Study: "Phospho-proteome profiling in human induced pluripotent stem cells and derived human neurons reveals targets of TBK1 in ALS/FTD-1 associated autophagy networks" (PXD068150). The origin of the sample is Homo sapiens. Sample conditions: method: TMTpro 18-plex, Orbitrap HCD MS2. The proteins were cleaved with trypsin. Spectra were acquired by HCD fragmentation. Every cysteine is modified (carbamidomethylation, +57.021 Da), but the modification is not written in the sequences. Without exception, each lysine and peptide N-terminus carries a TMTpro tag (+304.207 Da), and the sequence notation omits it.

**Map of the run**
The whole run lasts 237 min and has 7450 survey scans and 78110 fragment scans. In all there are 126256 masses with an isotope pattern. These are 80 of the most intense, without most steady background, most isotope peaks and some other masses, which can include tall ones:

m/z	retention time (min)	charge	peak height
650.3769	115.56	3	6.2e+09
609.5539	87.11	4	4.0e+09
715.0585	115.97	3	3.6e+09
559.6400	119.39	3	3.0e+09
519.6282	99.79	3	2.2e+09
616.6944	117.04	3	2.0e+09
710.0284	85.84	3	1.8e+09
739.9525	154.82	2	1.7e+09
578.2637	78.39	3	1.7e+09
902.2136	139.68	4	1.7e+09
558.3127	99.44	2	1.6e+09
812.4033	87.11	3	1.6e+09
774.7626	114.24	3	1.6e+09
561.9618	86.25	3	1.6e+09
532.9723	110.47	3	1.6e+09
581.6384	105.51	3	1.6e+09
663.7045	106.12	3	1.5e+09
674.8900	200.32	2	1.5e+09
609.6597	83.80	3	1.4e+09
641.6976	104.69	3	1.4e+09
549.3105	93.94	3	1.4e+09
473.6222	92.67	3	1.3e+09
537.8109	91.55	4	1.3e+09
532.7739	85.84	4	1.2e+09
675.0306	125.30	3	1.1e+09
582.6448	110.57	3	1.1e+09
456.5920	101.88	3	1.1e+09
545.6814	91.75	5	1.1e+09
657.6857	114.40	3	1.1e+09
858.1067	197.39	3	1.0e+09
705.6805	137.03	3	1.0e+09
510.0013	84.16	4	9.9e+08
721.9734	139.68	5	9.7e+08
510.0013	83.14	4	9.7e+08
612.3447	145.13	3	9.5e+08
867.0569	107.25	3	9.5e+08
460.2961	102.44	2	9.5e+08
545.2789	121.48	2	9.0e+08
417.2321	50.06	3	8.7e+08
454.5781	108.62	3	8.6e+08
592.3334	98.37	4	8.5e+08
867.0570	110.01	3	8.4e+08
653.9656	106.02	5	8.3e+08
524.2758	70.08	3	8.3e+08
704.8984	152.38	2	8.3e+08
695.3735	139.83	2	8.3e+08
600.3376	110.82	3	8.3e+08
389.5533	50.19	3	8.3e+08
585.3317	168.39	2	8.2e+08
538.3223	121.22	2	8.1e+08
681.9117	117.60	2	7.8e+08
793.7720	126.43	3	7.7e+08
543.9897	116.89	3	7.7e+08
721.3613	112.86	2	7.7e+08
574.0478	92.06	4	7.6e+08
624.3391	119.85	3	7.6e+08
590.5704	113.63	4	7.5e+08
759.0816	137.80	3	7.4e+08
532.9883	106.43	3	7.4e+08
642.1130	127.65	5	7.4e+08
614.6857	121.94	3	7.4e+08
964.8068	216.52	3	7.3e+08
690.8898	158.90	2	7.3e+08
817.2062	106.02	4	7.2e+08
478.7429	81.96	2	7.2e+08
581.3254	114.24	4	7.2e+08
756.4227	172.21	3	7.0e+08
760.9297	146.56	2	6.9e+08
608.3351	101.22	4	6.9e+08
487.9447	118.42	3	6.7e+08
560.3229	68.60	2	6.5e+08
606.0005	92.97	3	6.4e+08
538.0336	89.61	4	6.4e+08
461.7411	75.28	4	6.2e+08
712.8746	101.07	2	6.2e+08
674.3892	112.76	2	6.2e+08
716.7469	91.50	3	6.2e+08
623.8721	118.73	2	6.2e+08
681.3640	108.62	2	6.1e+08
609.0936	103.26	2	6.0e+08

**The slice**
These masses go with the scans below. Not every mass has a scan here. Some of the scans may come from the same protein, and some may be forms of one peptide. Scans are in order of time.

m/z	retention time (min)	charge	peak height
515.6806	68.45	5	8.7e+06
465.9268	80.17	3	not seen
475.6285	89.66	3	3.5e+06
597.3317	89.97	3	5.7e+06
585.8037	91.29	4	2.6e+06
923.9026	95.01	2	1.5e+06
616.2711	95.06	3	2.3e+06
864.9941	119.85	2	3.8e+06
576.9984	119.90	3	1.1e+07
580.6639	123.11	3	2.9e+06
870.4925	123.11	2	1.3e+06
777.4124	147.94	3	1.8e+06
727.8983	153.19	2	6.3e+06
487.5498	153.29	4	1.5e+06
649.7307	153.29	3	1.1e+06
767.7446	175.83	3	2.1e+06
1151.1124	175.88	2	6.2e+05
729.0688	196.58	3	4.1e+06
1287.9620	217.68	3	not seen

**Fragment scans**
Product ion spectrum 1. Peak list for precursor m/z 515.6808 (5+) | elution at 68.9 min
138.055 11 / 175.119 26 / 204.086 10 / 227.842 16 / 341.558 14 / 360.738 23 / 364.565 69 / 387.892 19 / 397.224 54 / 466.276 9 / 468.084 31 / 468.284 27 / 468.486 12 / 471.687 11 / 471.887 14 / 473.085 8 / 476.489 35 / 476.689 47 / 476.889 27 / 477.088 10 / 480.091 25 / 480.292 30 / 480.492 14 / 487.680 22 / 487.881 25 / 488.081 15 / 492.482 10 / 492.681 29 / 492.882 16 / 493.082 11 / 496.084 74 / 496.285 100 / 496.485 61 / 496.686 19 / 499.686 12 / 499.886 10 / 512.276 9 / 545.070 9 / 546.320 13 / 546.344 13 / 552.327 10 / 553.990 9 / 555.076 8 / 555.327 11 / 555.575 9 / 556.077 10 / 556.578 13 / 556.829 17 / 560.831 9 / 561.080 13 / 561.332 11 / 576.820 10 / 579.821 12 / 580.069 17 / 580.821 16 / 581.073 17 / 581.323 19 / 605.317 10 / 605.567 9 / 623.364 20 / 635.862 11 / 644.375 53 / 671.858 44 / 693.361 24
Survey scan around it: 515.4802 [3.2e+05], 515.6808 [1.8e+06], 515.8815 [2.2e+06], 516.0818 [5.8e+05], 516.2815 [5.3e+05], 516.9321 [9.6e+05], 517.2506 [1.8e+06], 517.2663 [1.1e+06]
Best candidate: no reliable match

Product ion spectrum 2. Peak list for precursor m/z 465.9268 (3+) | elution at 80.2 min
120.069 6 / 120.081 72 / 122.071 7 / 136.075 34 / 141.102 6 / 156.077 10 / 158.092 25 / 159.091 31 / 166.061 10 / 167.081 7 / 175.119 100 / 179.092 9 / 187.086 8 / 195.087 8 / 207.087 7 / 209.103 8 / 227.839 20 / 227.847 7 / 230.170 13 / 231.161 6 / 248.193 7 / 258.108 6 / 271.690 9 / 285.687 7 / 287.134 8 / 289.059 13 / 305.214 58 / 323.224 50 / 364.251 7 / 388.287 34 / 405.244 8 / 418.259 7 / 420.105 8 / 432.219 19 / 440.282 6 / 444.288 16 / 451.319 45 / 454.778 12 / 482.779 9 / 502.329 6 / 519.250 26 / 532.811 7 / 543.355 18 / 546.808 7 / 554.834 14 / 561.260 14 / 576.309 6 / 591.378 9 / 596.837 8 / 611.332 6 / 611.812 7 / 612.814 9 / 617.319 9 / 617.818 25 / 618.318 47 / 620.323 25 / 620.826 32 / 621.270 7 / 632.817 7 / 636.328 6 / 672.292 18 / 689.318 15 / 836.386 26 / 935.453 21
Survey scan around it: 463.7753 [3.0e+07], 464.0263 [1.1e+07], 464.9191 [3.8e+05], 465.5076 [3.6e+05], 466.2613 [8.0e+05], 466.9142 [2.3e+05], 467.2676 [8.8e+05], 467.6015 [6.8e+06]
Best candidate: RVFQEQER
Reliability: confident
Interpreted peaks: 175.119 [y1], 432.219 [y3], 561.260 [y4], 689.318 [y5], 836.386 [y6], 935.453 [y7], 231.161 [b1 2+], 418.259 [b4 2+], 482.779 [b5 2+], 546.808 [b6 2+], 611.332 [b7 2+], 158.092 [y1-NH3], 287.134 [y2-NH3], 672.292 [y5-NH3], 543.355 [b2-NH3], 271.690 [b2-H2O 2+], 120.081 [imm(F)], 305.214 [tag ion]

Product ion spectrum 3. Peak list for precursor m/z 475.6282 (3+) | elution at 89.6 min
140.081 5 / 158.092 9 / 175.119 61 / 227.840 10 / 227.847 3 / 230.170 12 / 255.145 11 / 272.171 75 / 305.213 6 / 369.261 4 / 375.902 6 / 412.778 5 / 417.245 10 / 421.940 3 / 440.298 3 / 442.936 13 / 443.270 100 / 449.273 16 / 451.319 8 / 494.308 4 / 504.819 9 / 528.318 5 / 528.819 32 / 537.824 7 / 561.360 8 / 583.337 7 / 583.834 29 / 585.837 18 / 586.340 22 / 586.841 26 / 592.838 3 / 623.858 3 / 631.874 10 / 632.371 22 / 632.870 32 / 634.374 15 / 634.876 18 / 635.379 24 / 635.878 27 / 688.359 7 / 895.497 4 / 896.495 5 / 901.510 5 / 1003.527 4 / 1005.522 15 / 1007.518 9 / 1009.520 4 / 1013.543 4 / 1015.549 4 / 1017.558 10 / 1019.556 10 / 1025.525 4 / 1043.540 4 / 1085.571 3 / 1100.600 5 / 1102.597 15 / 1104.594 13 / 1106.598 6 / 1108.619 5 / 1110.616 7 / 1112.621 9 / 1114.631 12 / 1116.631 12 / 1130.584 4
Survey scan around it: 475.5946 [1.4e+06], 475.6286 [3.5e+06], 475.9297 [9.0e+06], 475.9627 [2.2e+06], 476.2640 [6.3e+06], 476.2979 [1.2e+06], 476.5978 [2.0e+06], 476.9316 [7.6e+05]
Best candidate: KAAELER
Reliability: probable
Interpreted peaks: 175.119 [y1], 417.245 [y3], 688.359 [y6], 369.261 [b1 2+], 440.298 [b3 2+], 504.819 [b4 2+], 561.360 [b5 2+], 158.092 [y1-NH3], 305.213 [tag ion]

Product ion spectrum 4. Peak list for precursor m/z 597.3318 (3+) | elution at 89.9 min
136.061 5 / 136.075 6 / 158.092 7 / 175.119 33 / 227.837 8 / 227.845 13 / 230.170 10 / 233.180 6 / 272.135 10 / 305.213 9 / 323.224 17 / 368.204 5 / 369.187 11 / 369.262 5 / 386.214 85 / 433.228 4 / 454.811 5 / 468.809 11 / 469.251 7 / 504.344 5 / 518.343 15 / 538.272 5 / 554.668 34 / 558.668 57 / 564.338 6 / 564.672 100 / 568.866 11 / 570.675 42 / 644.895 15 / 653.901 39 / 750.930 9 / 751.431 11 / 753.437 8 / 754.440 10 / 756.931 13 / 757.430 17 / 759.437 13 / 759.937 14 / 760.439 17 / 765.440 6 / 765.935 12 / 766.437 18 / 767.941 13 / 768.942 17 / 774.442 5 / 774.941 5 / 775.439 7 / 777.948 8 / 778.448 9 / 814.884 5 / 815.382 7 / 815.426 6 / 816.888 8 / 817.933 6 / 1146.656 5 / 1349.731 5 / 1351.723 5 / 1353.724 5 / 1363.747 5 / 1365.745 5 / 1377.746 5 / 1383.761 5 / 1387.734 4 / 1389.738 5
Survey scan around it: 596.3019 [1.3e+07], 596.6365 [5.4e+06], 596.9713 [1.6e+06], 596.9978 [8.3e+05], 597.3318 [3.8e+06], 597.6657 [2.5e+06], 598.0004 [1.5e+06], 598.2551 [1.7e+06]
Best candidate: KAGAVTST(+79.97)PNR
Reliability: probable
Interpreted peaks: 175.119 [y1], 386.214 [y3], 369.262 [b1 2+], 468.809 [b4 2+], 518.343 [b5 2+], 568.866 [b6 2+], 158.092 [y1-NH3], 272.135 [y2-NH3], 368.204 [y3-H2O], 369.187 [y3-NH3], 469.251 [y4-H3PO4], 1387.734 [b8-NH3], 653.901 [b8-H3PO4 2+], 564.672 [parent-H3PO4 3+], 305.213 [tag ion]

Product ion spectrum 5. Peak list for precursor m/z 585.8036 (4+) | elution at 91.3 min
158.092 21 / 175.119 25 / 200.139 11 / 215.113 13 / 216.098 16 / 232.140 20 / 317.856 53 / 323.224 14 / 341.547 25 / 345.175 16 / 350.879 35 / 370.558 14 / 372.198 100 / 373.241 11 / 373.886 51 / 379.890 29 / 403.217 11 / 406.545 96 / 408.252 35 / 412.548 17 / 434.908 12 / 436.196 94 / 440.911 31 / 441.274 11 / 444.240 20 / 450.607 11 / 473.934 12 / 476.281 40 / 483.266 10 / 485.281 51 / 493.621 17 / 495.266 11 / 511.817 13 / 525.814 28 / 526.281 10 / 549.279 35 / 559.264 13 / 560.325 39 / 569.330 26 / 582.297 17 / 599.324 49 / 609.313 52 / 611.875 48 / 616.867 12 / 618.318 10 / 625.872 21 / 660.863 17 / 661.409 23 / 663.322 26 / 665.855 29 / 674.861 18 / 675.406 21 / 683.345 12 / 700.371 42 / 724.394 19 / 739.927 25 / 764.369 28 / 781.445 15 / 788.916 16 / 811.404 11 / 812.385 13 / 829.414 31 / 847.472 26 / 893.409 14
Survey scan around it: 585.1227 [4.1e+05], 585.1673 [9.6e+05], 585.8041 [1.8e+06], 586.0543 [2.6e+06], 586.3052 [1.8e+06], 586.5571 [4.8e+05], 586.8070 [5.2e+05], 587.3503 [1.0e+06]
Best candidate: RQRHS(+79.97)VSIVETNLGM(+15.99)GR
Reliability: probable
Interpreted peaks: 175.119 [y1], 232.140 [y2], 436.196 [y4], 549.279 [y5], 663.322 [y6], 764.369 [y7], 893.409 [y8], 373.241 [b3 2+], 618.318 [b7 2+], 412.548 [b7 3+], 674.861 [b8 2+], 724.394 [b9 2+], 483.266 [b9 3+], 788.916 [b10 2+], 526.281 [b10 3+], 158.092 [y1-NH3], 215.113 [y2-NH3], 372.198 [y4-CH4SO], 485.281 [y5-CH4SO], 599.324 [y6-CH4SO], 700.371 [y7-CH4SO], 829.414 [y8-CH4SO], 476.281 [b5-H3PO4 2+], 525.814 [b6-H3PO4 2+], 569.330 [b7-H3PO4 2+], 609.313 [b7-H2O 2+], 625.872 [b8-H3PO4 2+], 665.855 [b8-H2O 2+], 675.406 [b9-H3PO4 2+], 739.927 [b10-H3PO4 2+], 847.472 [b12-H3PO4 2+]

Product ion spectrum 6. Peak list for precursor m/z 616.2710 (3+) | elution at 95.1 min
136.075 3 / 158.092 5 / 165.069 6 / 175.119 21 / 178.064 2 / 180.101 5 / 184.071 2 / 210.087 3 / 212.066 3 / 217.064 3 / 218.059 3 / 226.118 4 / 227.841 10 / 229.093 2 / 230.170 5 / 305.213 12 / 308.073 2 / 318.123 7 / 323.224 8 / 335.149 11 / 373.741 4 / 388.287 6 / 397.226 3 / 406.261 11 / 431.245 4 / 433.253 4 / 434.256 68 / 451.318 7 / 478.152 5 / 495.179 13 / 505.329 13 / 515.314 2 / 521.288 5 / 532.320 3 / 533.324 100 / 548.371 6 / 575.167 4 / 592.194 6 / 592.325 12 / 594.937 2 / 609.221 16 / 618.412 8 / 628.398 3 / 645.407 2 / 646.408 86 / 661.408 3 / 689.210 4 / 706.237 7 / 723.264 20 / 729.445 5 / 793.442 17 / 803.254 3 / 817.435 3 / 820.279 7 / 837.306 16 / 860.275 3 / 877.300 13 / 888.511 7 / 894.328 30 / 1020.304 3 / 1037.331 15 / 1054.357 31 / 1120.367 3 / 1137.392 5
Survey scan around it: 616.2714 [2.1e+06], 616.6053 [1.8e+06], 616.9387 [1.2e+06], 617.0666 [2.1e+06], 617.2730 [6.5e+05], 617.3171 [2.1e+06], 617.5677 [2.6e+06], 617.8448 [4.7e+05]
Best candidate: EVLM(+15.99)CGNNNCCR
Reliability: confident
Interpreted peaks: 175.119 [y1], 335.149 [y2], 495.179 [y3], 609.221 [y4], 723.264 [y5], 837.306 [y6], 894.328 [y7], 1054.357 [y8], 434.256 [b1], 533.324 [b2], 646.408 [b3], 793.442 [b4], 158.092 [y1-NH3], 318.123 [y2-NH3], 478.152 [y3-NH3], 592.194 [y4-NH3], 706.237 [y5-NH3], 820.279 [y6-NH3], 877.300 [y7-NH3], 1037.331 [y8-NH3], 1137.392 [y9-CH4SO], 515.314 [b2-H2O], 628.398 [b3-H2O], 729.445 [b4-CH4SO], 406.261 [a1], 505.329 [a2], 618.412 [a3], 594.937 [parent-CH4SO 3+], 218.059 [int(CG)], 229.093 [int(NN)], 308.073 [int(M(+15.99)C)], 305.213 [tag ion]

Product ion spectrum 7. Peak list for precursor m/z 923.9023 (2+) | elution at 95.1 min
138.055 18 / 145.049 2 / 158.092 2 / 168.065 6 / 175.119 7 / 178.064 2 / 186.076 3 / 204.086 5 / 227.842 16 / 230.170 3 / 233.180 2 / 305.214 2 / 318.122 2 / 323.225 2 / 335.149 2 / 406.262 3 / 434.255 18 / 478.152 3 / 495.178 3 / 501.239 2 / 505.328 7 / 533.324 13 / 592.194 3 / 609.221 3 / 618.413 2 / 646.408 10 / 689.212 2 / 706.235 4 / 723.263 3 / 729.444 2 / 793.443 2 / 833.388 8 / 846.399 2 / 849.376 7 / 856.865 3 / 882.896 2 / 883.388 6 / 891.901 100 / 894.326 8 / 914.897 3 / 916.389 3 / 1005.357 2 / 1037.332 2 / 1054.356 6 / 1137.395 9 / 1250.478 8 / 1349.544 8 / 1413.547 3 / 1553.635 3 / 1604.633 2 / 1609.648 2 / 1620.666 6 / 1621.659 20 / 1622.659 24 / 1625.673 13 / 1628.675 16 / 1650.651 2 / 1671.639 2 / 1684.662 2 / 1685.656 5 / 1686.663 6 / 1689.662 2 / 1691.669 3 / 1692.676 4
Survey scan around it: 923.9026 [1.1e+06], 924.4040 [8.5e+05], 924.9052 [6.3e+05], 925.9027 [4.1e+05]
The same neutral mass as scan 6, at another charge and at about the same time. Recurring here: scan 6's b4, y1, y2, y3, y4, y5, y7 and y8.
Best candidate: EVLM(+15.99)CGNNNCCR
Reliability: confident
Interpreted peaks: 175.119 [y1], 335.149 [y2], 495.178 [y3], 609.221 [y4], 723.263 [y5], 894.326 [y7], 1054.356 [y8], 1413.547 [y11], 434.255 [b1], 533.324 [b2], 646.408 [b3], 793.443 [b4], 158.092 [y1-NH3], 318.122 [y2-NH3], 478.152 [y3-NH3], 592.194 [y4-NH3], 706.235 [y5-NH3], 1037.332 [y8-NH3], 1137.395 [y9-CH4SO], 1250.478 [y10-CH4SO], 1349.544 [y11-CH4SO], 729.444 [b4-CH4SO], 406.262 [a1], 505.328 [a2], 618.413 [a3], 891.901 [parent-CH4SO 2+], 914.897 [parent-H2O 2+], 305.214 [tag ion]

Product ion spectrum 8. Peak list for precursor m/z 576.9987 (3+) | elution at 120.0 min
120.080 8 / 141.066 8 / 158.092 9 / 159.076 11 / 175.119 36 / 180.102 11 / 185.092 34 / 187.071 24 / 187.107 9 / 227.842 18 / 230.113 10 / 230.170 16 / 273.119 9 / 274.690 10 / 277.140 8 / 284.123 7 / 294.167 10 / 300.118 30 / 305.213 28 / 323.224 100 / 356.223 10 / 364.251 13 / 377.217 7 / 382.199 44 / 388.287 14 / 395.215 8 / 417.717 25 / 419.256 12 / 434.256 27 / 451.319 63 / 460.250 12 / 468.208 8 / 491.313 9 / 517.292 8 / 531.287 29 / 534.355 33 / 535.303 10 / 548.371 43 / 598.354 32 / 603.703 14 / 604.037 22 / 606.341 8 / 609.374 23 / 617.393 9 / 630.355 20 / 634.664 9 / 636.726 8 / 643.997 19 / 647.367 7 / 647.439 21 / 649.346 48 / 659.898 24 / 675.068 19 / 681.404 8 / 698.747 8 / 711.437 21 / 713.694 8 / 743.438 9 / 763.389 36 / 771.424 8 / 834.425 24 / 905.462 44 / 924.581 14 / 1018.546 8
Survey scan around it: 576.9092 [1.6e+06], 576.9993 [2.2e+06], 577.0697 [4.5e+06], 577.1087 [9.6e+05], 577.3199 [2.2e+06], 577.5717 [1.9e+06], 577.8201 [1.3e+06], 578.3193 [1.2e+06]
Best candidate: ETNNAAIIM(+15.99)K
Reliability: confident
Interpreted peaks: 451.319 [y1], 598.354 [y2], 711.437 [y3], 356.223 [y3 2+], 434.256 [b1], 535.303 [b2], 649.346 [b3], 763.389 [b4], 834.425 [b5], 905.462 [b6], 1018.546 [b7], 534.355 [y2-CH4SO], 647.439 [y3-CH4SO], 517.292 [b2-H2O], 305.213 [tag ion]

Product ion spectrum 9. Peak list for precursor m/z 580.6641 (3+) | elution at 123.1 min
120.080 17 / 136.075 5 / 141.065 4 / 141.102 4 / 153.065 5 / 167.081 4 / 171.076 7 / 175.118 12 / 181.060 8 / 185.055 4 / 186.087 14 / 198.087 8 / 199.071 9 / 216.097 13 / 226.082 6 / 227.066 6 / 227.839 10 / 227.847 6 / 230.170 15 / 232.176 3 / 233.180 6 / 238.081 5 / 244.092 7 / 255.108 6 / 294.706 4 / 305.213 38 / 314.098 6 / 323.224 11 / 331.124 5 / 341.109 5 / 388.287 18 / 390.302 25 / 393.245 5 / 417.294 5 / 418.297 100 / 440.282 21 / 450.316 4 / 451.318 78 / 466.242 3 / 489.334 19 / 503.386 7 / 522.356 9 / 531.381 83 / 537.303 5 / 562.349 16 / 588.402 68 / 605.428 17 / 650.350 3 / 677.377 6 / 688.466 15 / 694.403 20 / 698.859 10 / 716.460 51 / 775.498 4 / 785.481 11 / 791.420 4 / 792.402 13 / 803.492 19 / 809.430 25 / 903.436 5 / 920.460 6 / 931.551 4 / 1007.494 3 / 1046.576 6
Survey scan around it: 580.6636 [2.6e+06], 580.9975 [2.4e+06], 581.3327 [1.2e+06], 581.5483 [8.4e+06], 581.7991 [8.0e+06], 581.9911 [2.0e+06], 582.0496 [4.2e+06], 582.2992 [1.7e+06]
Best candidate: LLGQSQDNEK
Reliability: confident
Interpreted peaks: 451.318 [y1], 694.403 [y3], 809.430 [y4], 418.297 [b1], 531.381 [b2], 588.402 [b3], 716.460 [b4], 803.492 [b5], 931.551 [b6], 1046.576 [b7], 562.349 [y2-H2O], 677.377 [y3-NH3], 791.420 [y4-H2O], 792.402 [y4-NH3], 920.460 [y5-NH3], 1007.494 [y6-NH3], 785.481 [b5-H2O], 390.302 [a1], 503.386 [a2], 688.466 [a4], 775.498 [a5], 186.087 [int(GQ)], 198.087 [int(QS-H2O)], 216.097 [int(QS)], 244.092 [int(QD)], 331.124 [int(SQD)], 305.213 [tag ion]

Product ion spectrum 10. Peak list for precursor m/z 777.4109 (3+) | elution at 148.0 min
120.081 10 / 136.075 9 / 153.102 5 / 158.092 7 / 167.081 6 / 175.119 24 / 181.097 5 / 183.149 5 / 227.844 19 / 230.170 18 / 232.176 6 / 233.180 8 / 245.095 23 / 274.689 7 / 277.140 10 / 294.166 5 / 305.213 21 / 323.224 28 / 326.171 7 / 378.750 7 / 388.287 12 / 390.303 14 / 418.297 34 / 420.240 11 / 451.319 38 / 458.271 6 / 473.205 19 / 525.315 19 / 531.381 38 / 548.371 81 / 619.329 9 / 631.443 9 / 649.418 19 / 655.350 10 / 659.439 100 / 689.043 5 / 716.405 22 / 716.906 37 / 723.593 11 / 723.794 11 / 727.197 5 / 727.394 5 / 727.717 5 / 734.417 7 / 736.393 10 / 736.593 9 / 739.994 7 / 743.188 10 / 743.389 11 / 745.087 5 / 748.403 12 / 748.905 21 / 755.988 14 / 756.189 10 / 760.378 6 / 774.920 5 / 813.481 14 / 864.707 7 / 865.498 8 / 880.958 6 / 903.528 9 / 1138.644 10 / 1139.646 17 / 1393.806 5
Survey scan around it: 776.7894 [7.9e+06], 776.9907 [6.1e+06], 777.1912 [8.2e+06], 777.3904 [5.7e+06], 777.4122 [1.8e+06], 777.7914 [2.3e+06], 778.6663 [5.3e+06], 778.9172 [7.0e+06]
Best candidate: ILQPM(+15.99)LDSSCSETPK
Reliability: confident
Interpreted peaks: 451.319 [y1], 548.371 [y2], 274.689 [y2 2+], 649.418 [y3], 865.498 [y5], 418.297 [b1], 531.381 [b2], 659.439 [b3], 903.528 [b5], 390.303 [a1], 631.443 [a3], 473.205 [int(PM(+15.99)LD)], 305.213 [tag ion]

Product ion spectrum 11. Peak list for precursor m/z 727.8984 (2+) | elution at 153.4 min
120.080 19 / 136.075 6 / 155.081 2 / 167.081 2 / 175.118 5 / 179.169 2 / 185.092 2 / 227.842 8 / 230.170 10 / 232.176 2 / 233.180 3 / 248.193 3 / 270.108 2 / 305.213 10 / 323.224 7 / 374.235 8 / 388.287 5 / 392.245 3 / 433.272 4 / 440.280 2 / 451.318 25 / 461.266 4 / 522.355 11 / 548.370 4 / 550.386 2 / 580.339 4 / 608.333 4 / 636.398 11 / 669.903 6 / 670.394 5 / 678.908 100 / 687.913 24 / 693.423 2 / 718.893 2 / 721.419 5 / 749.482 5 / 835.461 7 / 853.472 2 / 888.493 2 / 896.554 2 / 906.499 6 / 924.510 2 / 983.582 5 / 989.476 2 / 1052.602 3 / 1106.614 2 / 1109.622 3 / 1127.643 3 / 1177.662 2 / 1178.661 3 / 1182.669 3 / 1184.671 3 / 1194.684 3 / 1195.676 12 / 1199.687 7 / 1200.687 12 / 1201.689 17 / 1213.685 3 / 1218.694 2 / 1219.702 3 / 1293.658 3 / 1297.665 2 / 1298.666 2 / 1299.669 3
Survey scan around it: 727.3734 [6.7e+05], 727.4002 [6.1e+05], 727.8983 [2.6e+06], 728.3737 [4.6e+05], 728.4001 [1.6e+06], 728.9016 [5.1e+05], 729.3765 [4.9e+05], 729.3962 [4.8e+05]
Best candidate: S(+79.97)SFLNAK
Reliability: likely
Other candidates: SS(+79.97)FLNAK (unlikely)
Interpreted peaks, taking the likeliest candidate: 451.318 [y1], 522.355 [y2], 636.398 [y3], 749.482 [y4], 896.554 [y5], 983.582 [y6], 461.266 [b2-H3PO4], 608.333 [b3-H3PO4], 721.419 [b4-H3PO4], 835.461 [b5-H3PO4], 906.499 [b6-H3PO4], 678.908 [parent-H3PO4 2+], 718.893 [parent-H2O 2+], 120.080 [imm(F)], 305.213 [tag ion]

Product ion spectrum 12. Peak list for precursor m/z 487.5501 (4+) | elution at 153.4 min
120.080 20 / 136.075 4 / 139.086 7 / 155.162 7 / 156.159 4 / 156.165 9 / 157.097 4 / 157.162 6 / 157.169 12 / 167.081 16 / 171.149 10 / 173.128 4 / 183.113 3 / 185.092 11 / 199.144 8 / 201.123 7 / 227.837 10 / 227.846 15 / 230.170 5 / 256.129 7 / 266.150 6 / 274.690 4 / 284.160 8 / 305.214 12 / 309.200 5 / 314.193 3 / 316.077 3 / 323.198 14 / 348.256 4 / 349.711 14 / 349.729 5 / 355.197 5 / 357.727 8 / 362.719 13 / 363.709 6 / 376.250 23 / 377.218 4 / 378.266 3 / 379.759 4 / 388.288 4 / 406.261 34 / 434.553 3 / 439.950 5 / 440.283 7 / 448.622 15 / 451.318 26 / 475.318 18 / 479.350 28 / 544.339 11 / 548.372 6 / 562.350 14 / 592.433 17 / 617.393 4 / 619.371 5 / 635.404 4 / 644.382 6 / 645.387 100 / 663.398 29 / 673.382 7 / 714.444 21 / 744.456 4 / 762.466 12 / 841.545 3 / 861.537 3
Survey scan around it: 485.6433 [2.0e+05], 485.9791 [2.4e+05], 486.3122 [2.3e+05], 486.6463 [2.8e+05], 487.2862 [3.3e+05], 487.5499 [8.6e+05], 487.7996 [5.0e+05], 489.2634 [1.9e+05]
Best candidate: AVSTVVVTTAPS(-18.01)PK
Reliability: probable
Interpreted peaks: 451.318 [y1], 548.372 [y2], 274.690 [y2 2+], 617.393 [y3], 309.200 [y3 2+], 714.444 [y4], 357.727 [y4 2+], 376.250 [b1], 475.318 [b2], 562.350 [b3], 663.398 [b4], 762.466 [b5], 861.537 [b6], 544.339 [b3-H2O], 645.387 [b4-H2O], 744.456 [b5-H2O], 348.256 [a1], 635.404 [a4], 139.086 [int(PS(-18.01)-CO)], 167.081 [int(PS(-18.01))], 171.149 [int(VV-CO)], 173.128 [int(TV-CO)], 183.113 [int(TV-H2O)], 199.144 [int(VV)], 201.123 [int(TV)], 305.214 [tag ion]

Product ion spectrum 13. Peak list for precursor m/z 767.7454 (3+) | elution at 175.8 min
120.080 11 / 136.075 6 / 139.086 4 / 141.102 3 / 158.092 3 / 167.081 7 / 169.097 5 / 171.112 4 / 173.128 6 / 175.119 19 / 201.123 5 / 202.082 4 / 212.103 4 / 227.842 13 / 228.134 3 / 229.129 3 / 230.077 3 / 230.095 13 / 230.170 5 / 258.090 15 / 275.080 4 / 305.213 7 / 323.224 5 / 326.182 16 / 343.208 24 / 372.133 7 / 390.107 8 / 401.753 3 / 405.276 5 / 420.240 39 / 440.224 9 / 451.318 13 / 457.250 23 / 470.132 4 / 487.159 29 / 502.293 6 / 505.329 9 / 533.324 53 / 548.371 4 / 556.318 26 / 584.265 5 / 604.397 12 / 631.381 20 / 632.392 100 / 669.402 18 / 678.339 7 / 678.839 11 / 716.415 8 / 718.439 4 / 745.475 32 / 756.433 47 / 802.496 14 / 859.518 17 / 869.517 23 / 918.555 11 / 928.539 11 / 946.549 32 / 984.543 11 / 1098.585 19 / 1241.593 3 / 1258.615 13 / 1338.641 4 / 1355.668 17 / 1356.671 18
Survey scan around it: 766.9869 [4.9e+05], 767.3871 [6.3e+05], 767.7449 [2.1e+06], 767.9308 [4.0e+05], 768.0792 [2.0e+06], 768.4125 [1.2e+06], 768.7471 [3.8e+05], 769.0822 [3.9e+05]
Best candidate: DLVIGGSPCNDLSIVNPAR
Reliability: confident
Interpreted peaks: 175.119 [y1], 343.208 [y3], 457.250 [y4], 229.129 [y4 2+], 556.318 [y5], 669.402 [y6], 756.433 [y7], 869.517 [y8], 984.543 [y9], 1098.585 [y10], 1258.615 [y11], 1355.668 [y12], 678.339 [y12 2+], 420.240 [b1], 533.324 [b2], 632.392 [b3], 745.475 [b4], 802.496 [b5], 859.518 [b6], 946.549 [b7], 158.092 [y1-NH3], 326.182 [y3-NH3], 440.224 [y4-NH3], 1241.593 [y11-NH3], 1338.641 [y12-NH3], 928.539 [b7-H2O], 505.329 [a2], 604.397 [a3], 918.555 [a7], 141.102 [int(PA-CO)], 169.097 [int(PA)], 171.112 [int(IG)], 173.128 [int(LS-CO)], 201.123 [int(LS)], 202.082 [int(GGS)], 212.103 [int(NP)], 228.134 [int(IGG)], 230.077 [int(ND)], 230.095 [int(PC-CO)], 258.090 [int(PC)], 275.080 [int(CN)], 372.133 [int(PCN)], 390.107 [int(CND)], 487.159 [int(PCND)], 305.213 [tag ion], 678.839 [y12 2+ isotope], 1356.671 [y12 isotope]

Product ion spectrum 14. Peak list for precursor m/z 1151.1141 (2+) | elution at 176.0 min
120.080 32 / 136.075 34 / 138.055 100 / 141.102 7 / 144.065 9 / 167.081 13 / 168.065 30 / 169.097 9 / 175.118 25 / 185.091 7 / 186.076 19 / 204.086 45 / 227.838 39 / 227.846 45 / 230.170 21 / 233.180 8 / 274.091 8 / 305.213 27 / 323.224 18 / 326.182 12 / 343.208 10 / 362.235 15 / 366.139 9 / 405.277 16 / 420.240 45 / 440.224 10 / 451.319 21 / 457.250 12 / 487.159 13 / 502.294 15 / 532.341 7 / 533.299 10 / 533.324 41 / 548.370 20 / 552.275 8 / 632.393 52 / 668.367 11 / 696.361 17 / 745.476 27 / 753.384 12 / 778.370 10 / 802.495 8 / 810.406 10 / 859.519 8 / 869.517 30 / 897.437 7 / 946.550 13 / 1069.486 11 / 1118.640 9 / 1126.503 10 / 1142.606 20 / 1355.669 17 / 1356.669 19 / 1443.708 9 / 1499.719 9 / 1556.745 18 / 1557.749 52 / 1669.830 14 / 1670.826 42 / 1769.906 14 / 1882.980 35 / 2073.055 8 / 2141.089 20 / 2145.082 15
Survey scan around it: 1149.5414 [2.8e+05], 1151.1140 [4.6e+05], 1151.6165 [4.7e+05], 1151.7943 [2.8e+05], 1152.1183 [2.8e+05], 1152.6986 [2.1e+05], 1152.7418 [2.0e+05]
Same neutral mass as scan 13, in a different charge state and at about the same time. The peaks in common include scan 13's b5, b6, b7, y1, y3, y4, y8 and y12.
Best candidate: DLVIGGSPCNDLSIVNPAR
Reliability: confident
Interpreted peaks: 175.118 [y1], 343.208 [y3], 457.250 [y4], 869.517 [y8], 1355.669 [y12], 1499.719 [y14], 1556.745 [y15], 1669.830 [y16], 420.240 [b1], 533.324 [b2], 632.393 [b3], 745.476 [b4], 802.495 [b5], 859.519 [b6], 946.550 [b7], 326.182 [y3-NH3], 440.224 [y4-NH3], 1142.606 [parent-NH3 2+], 487.159 [int(PCND)], 305.213 [tag ion], 1356.669 [y12 isotope]

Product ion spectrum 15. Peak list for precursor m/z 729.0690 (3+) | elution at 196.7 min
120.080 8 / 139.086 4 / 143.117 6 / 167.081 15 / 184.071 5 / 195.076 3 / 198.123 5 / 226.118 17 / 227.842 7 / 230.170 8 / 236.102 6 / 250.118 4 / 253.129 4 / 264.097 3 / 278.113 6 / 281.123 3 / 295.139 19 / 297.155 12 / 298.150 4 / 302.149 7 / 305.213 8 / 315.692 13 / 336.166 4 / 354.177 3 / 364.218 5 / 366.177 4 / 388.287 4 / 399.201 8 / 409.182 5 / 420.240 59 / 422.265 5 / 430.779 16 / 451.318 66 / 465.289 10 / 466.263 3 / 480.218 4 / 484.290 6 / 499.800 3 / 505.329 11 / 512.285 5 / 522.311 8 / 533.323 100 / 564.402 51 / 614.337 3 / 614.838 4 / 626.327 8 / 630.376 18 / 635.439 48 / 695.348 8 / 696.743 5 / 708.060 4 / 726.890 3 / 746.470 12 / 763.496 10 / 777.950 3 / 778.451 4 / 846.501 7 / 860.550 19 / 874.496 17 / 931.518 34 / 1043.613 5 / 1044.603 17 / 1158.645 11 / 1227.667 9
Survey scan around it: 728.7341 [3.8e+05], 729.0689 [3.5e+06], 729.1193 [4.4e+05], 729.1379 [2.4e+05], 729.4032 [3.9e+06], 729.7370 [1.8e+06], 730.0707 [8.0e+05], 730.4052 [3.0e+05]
Best candidate: DLPPFGINS(+79.97)PQALK
Reliability: confident
Interpreted peaks: 451.318 [y1], 564.402 [y2], 635.439 [y3], 763.496 [y4], 860.550 [y5], 430.779 [y5 2+], 420.240 [b1], 533.323 [b2], 630.376 [b3], 874.496 [b5], 931.518 [b6], 1044.603 [b7], 1158.645 [b8], 746.470 [y4-NH3], 422.265 [y5-NH3 2+], 465.289 [y6-H3PO4 2+], 1043.613 [y7-H3PO4], 522.311 [y7-H3PO4 2+], 777.950 [y12-H3PO4 2+], 1227.667 [b9-H3PO4], 505.329 [a2], 846.501 [a5], 198.123 [int(PQ-CO)], 226.118 [int(PQ)], 297.155 [int(PQA)], 302.149 [int(PFG)], 399.201 [int(PPFG)], 512.285 [int(PPFGI)], 626.327 [int(PPFGIN)], 120.080 [imm(F)], 305.213 [tag ion], 778.451 [y12-H3PO4 2+ isotope]

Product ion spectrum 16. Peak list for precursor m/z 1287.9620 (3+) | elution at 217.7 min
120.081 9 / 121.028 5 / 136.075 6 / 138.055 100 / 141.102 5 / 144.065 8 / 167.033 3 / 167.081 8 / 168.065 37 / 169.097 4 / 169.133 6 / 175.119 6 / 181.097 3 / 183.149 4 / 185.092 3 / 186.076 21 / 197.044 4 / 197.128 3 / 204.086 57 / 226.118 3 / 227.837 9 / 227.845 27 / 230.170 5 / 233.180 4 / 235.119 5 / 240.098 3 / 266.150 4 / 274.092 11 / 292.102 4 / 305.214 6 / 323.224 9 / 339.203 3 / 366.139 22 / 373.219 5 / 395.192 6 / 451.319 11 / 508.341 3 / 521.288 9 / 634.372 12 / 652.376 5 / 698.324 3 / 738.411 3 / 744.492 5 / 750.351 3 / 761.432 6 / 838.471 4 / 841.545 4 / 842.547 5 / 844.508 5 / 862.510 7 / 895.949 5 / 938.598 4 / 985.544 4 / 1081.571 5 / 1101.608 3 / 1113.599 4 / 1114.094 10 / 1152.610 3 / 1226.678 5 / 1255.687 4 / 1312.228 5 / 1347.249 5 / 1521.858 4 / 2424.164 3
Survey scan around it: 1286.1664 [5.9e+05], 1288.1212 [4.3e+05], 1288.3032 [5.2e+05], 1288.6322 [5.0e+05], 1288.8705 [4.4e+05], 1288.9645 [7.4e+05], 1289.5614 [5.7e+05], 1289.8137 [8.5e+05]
Best candidate: SEIPLQEQNYLAVDS(+79.97)PPSGGGWAGWGSWGK
Reliability: likely
Other candidates: SEIPLQEQNY(+79.97)LAVDSPPSGGGWAGWGSWGK (unlikely)
Interpreted peaks, taking the likeliest candidate: 451.319 [y1], 508.341 [y2], 838.471 [y5], 1081.571 [y7], 1152.610 [y8], 895.949 [y15 2+], 521.288 [b2], 634.372 [b3], 844.508 [b5], 1101.608 [b7], 339.203 [y3-NH3 2+], 136.075 [imm(Y)], 305.214 [tag ion]

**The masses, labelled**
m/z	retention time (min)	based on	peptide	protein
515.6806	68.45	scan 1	no label	-
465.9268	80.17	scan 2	RVFQEQER	NFRKB
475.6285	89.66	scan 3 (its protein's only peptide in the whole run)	KAAELER	SCAMP2 (rests on one peptide)
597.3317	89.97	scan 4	KAGAVTST(+79.97)PNR	PPM1H
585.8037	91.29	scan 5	RQRHS(+79.97)VSIVETNLGM(+15.99)GR	RAPGEF2
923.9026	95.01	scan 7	EVLM(+15.99)CGNNNCCR	DNMT3A
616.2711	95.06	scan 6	EVLM(+15.99)CGNNNCCR	DNMT3A
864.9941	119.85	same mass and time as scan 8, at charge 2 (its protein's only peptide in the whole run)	ETNNAAIIM(+15.99)K	GMFB (rests on one peptide)
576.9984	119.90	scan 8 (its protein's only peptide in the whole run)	ETNNAAIIM(+15.99)K	GMFB (rests on one peptide)
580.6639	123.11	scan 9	LLGQSQDNEK	NFRKB
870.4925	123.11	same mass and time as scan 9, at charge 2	LLGQSQDNEK	NFRKB
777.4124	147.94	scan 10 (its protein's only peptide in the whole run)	ILQPM(+15.99)LDSSCSETPK	PKNOX1 (rests on one peptide)
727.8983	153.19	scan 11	S(+79.97)SFLNAK (site uncertain)	RAPGEF2
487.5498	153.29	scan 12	AVSTVVVTTAPS(-18.01)PK	NFRKB
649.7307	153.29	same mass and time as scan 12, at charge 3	AVSTVVVTTAPS(-18.01)PK	NFRKB
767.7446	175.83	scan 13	DLVIGGSPCNDLSIVNPAR	DNMT3A
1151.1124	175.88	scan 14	DLVIGGSPCNDLSIVNPAR	DNMT3A
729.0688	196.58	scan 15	DLPPFGINS(+79.97)PQALK	RAPGEF2
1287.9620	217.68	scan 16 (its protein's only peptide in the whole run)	SEIPLQEQNYLAVDS(+79.97)PPSGGGWAGWGSWGK (site uncertain)	FAM114A1 (rests on one peptide)

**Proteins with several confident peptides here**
- Scans 2, 9 and 12: 3 peptides of Nuclear factor related to kappa-B-binding protein (NFRKB, Q6P4R8). These scans cover residues 460-469, 519-526 and 1280-1293 of its 1299 residues.
- Scans 5, 11 and 15: 3 peptides of Rap guanine nucleotide exchange factor 2 (RAPGEF2, Q9Y4G8). These scans cover residues 959-965, 1072-1085 and 1172-1188 of its 1499 residues.
- Scans 6, 7, 13 and 14: 2 peptides of DNA (cytosine-5)-methyltransferase 3A (DNMT3A, Q9Y6K1). These scans cover residues 545-556 and 702-720 of its 912 residues.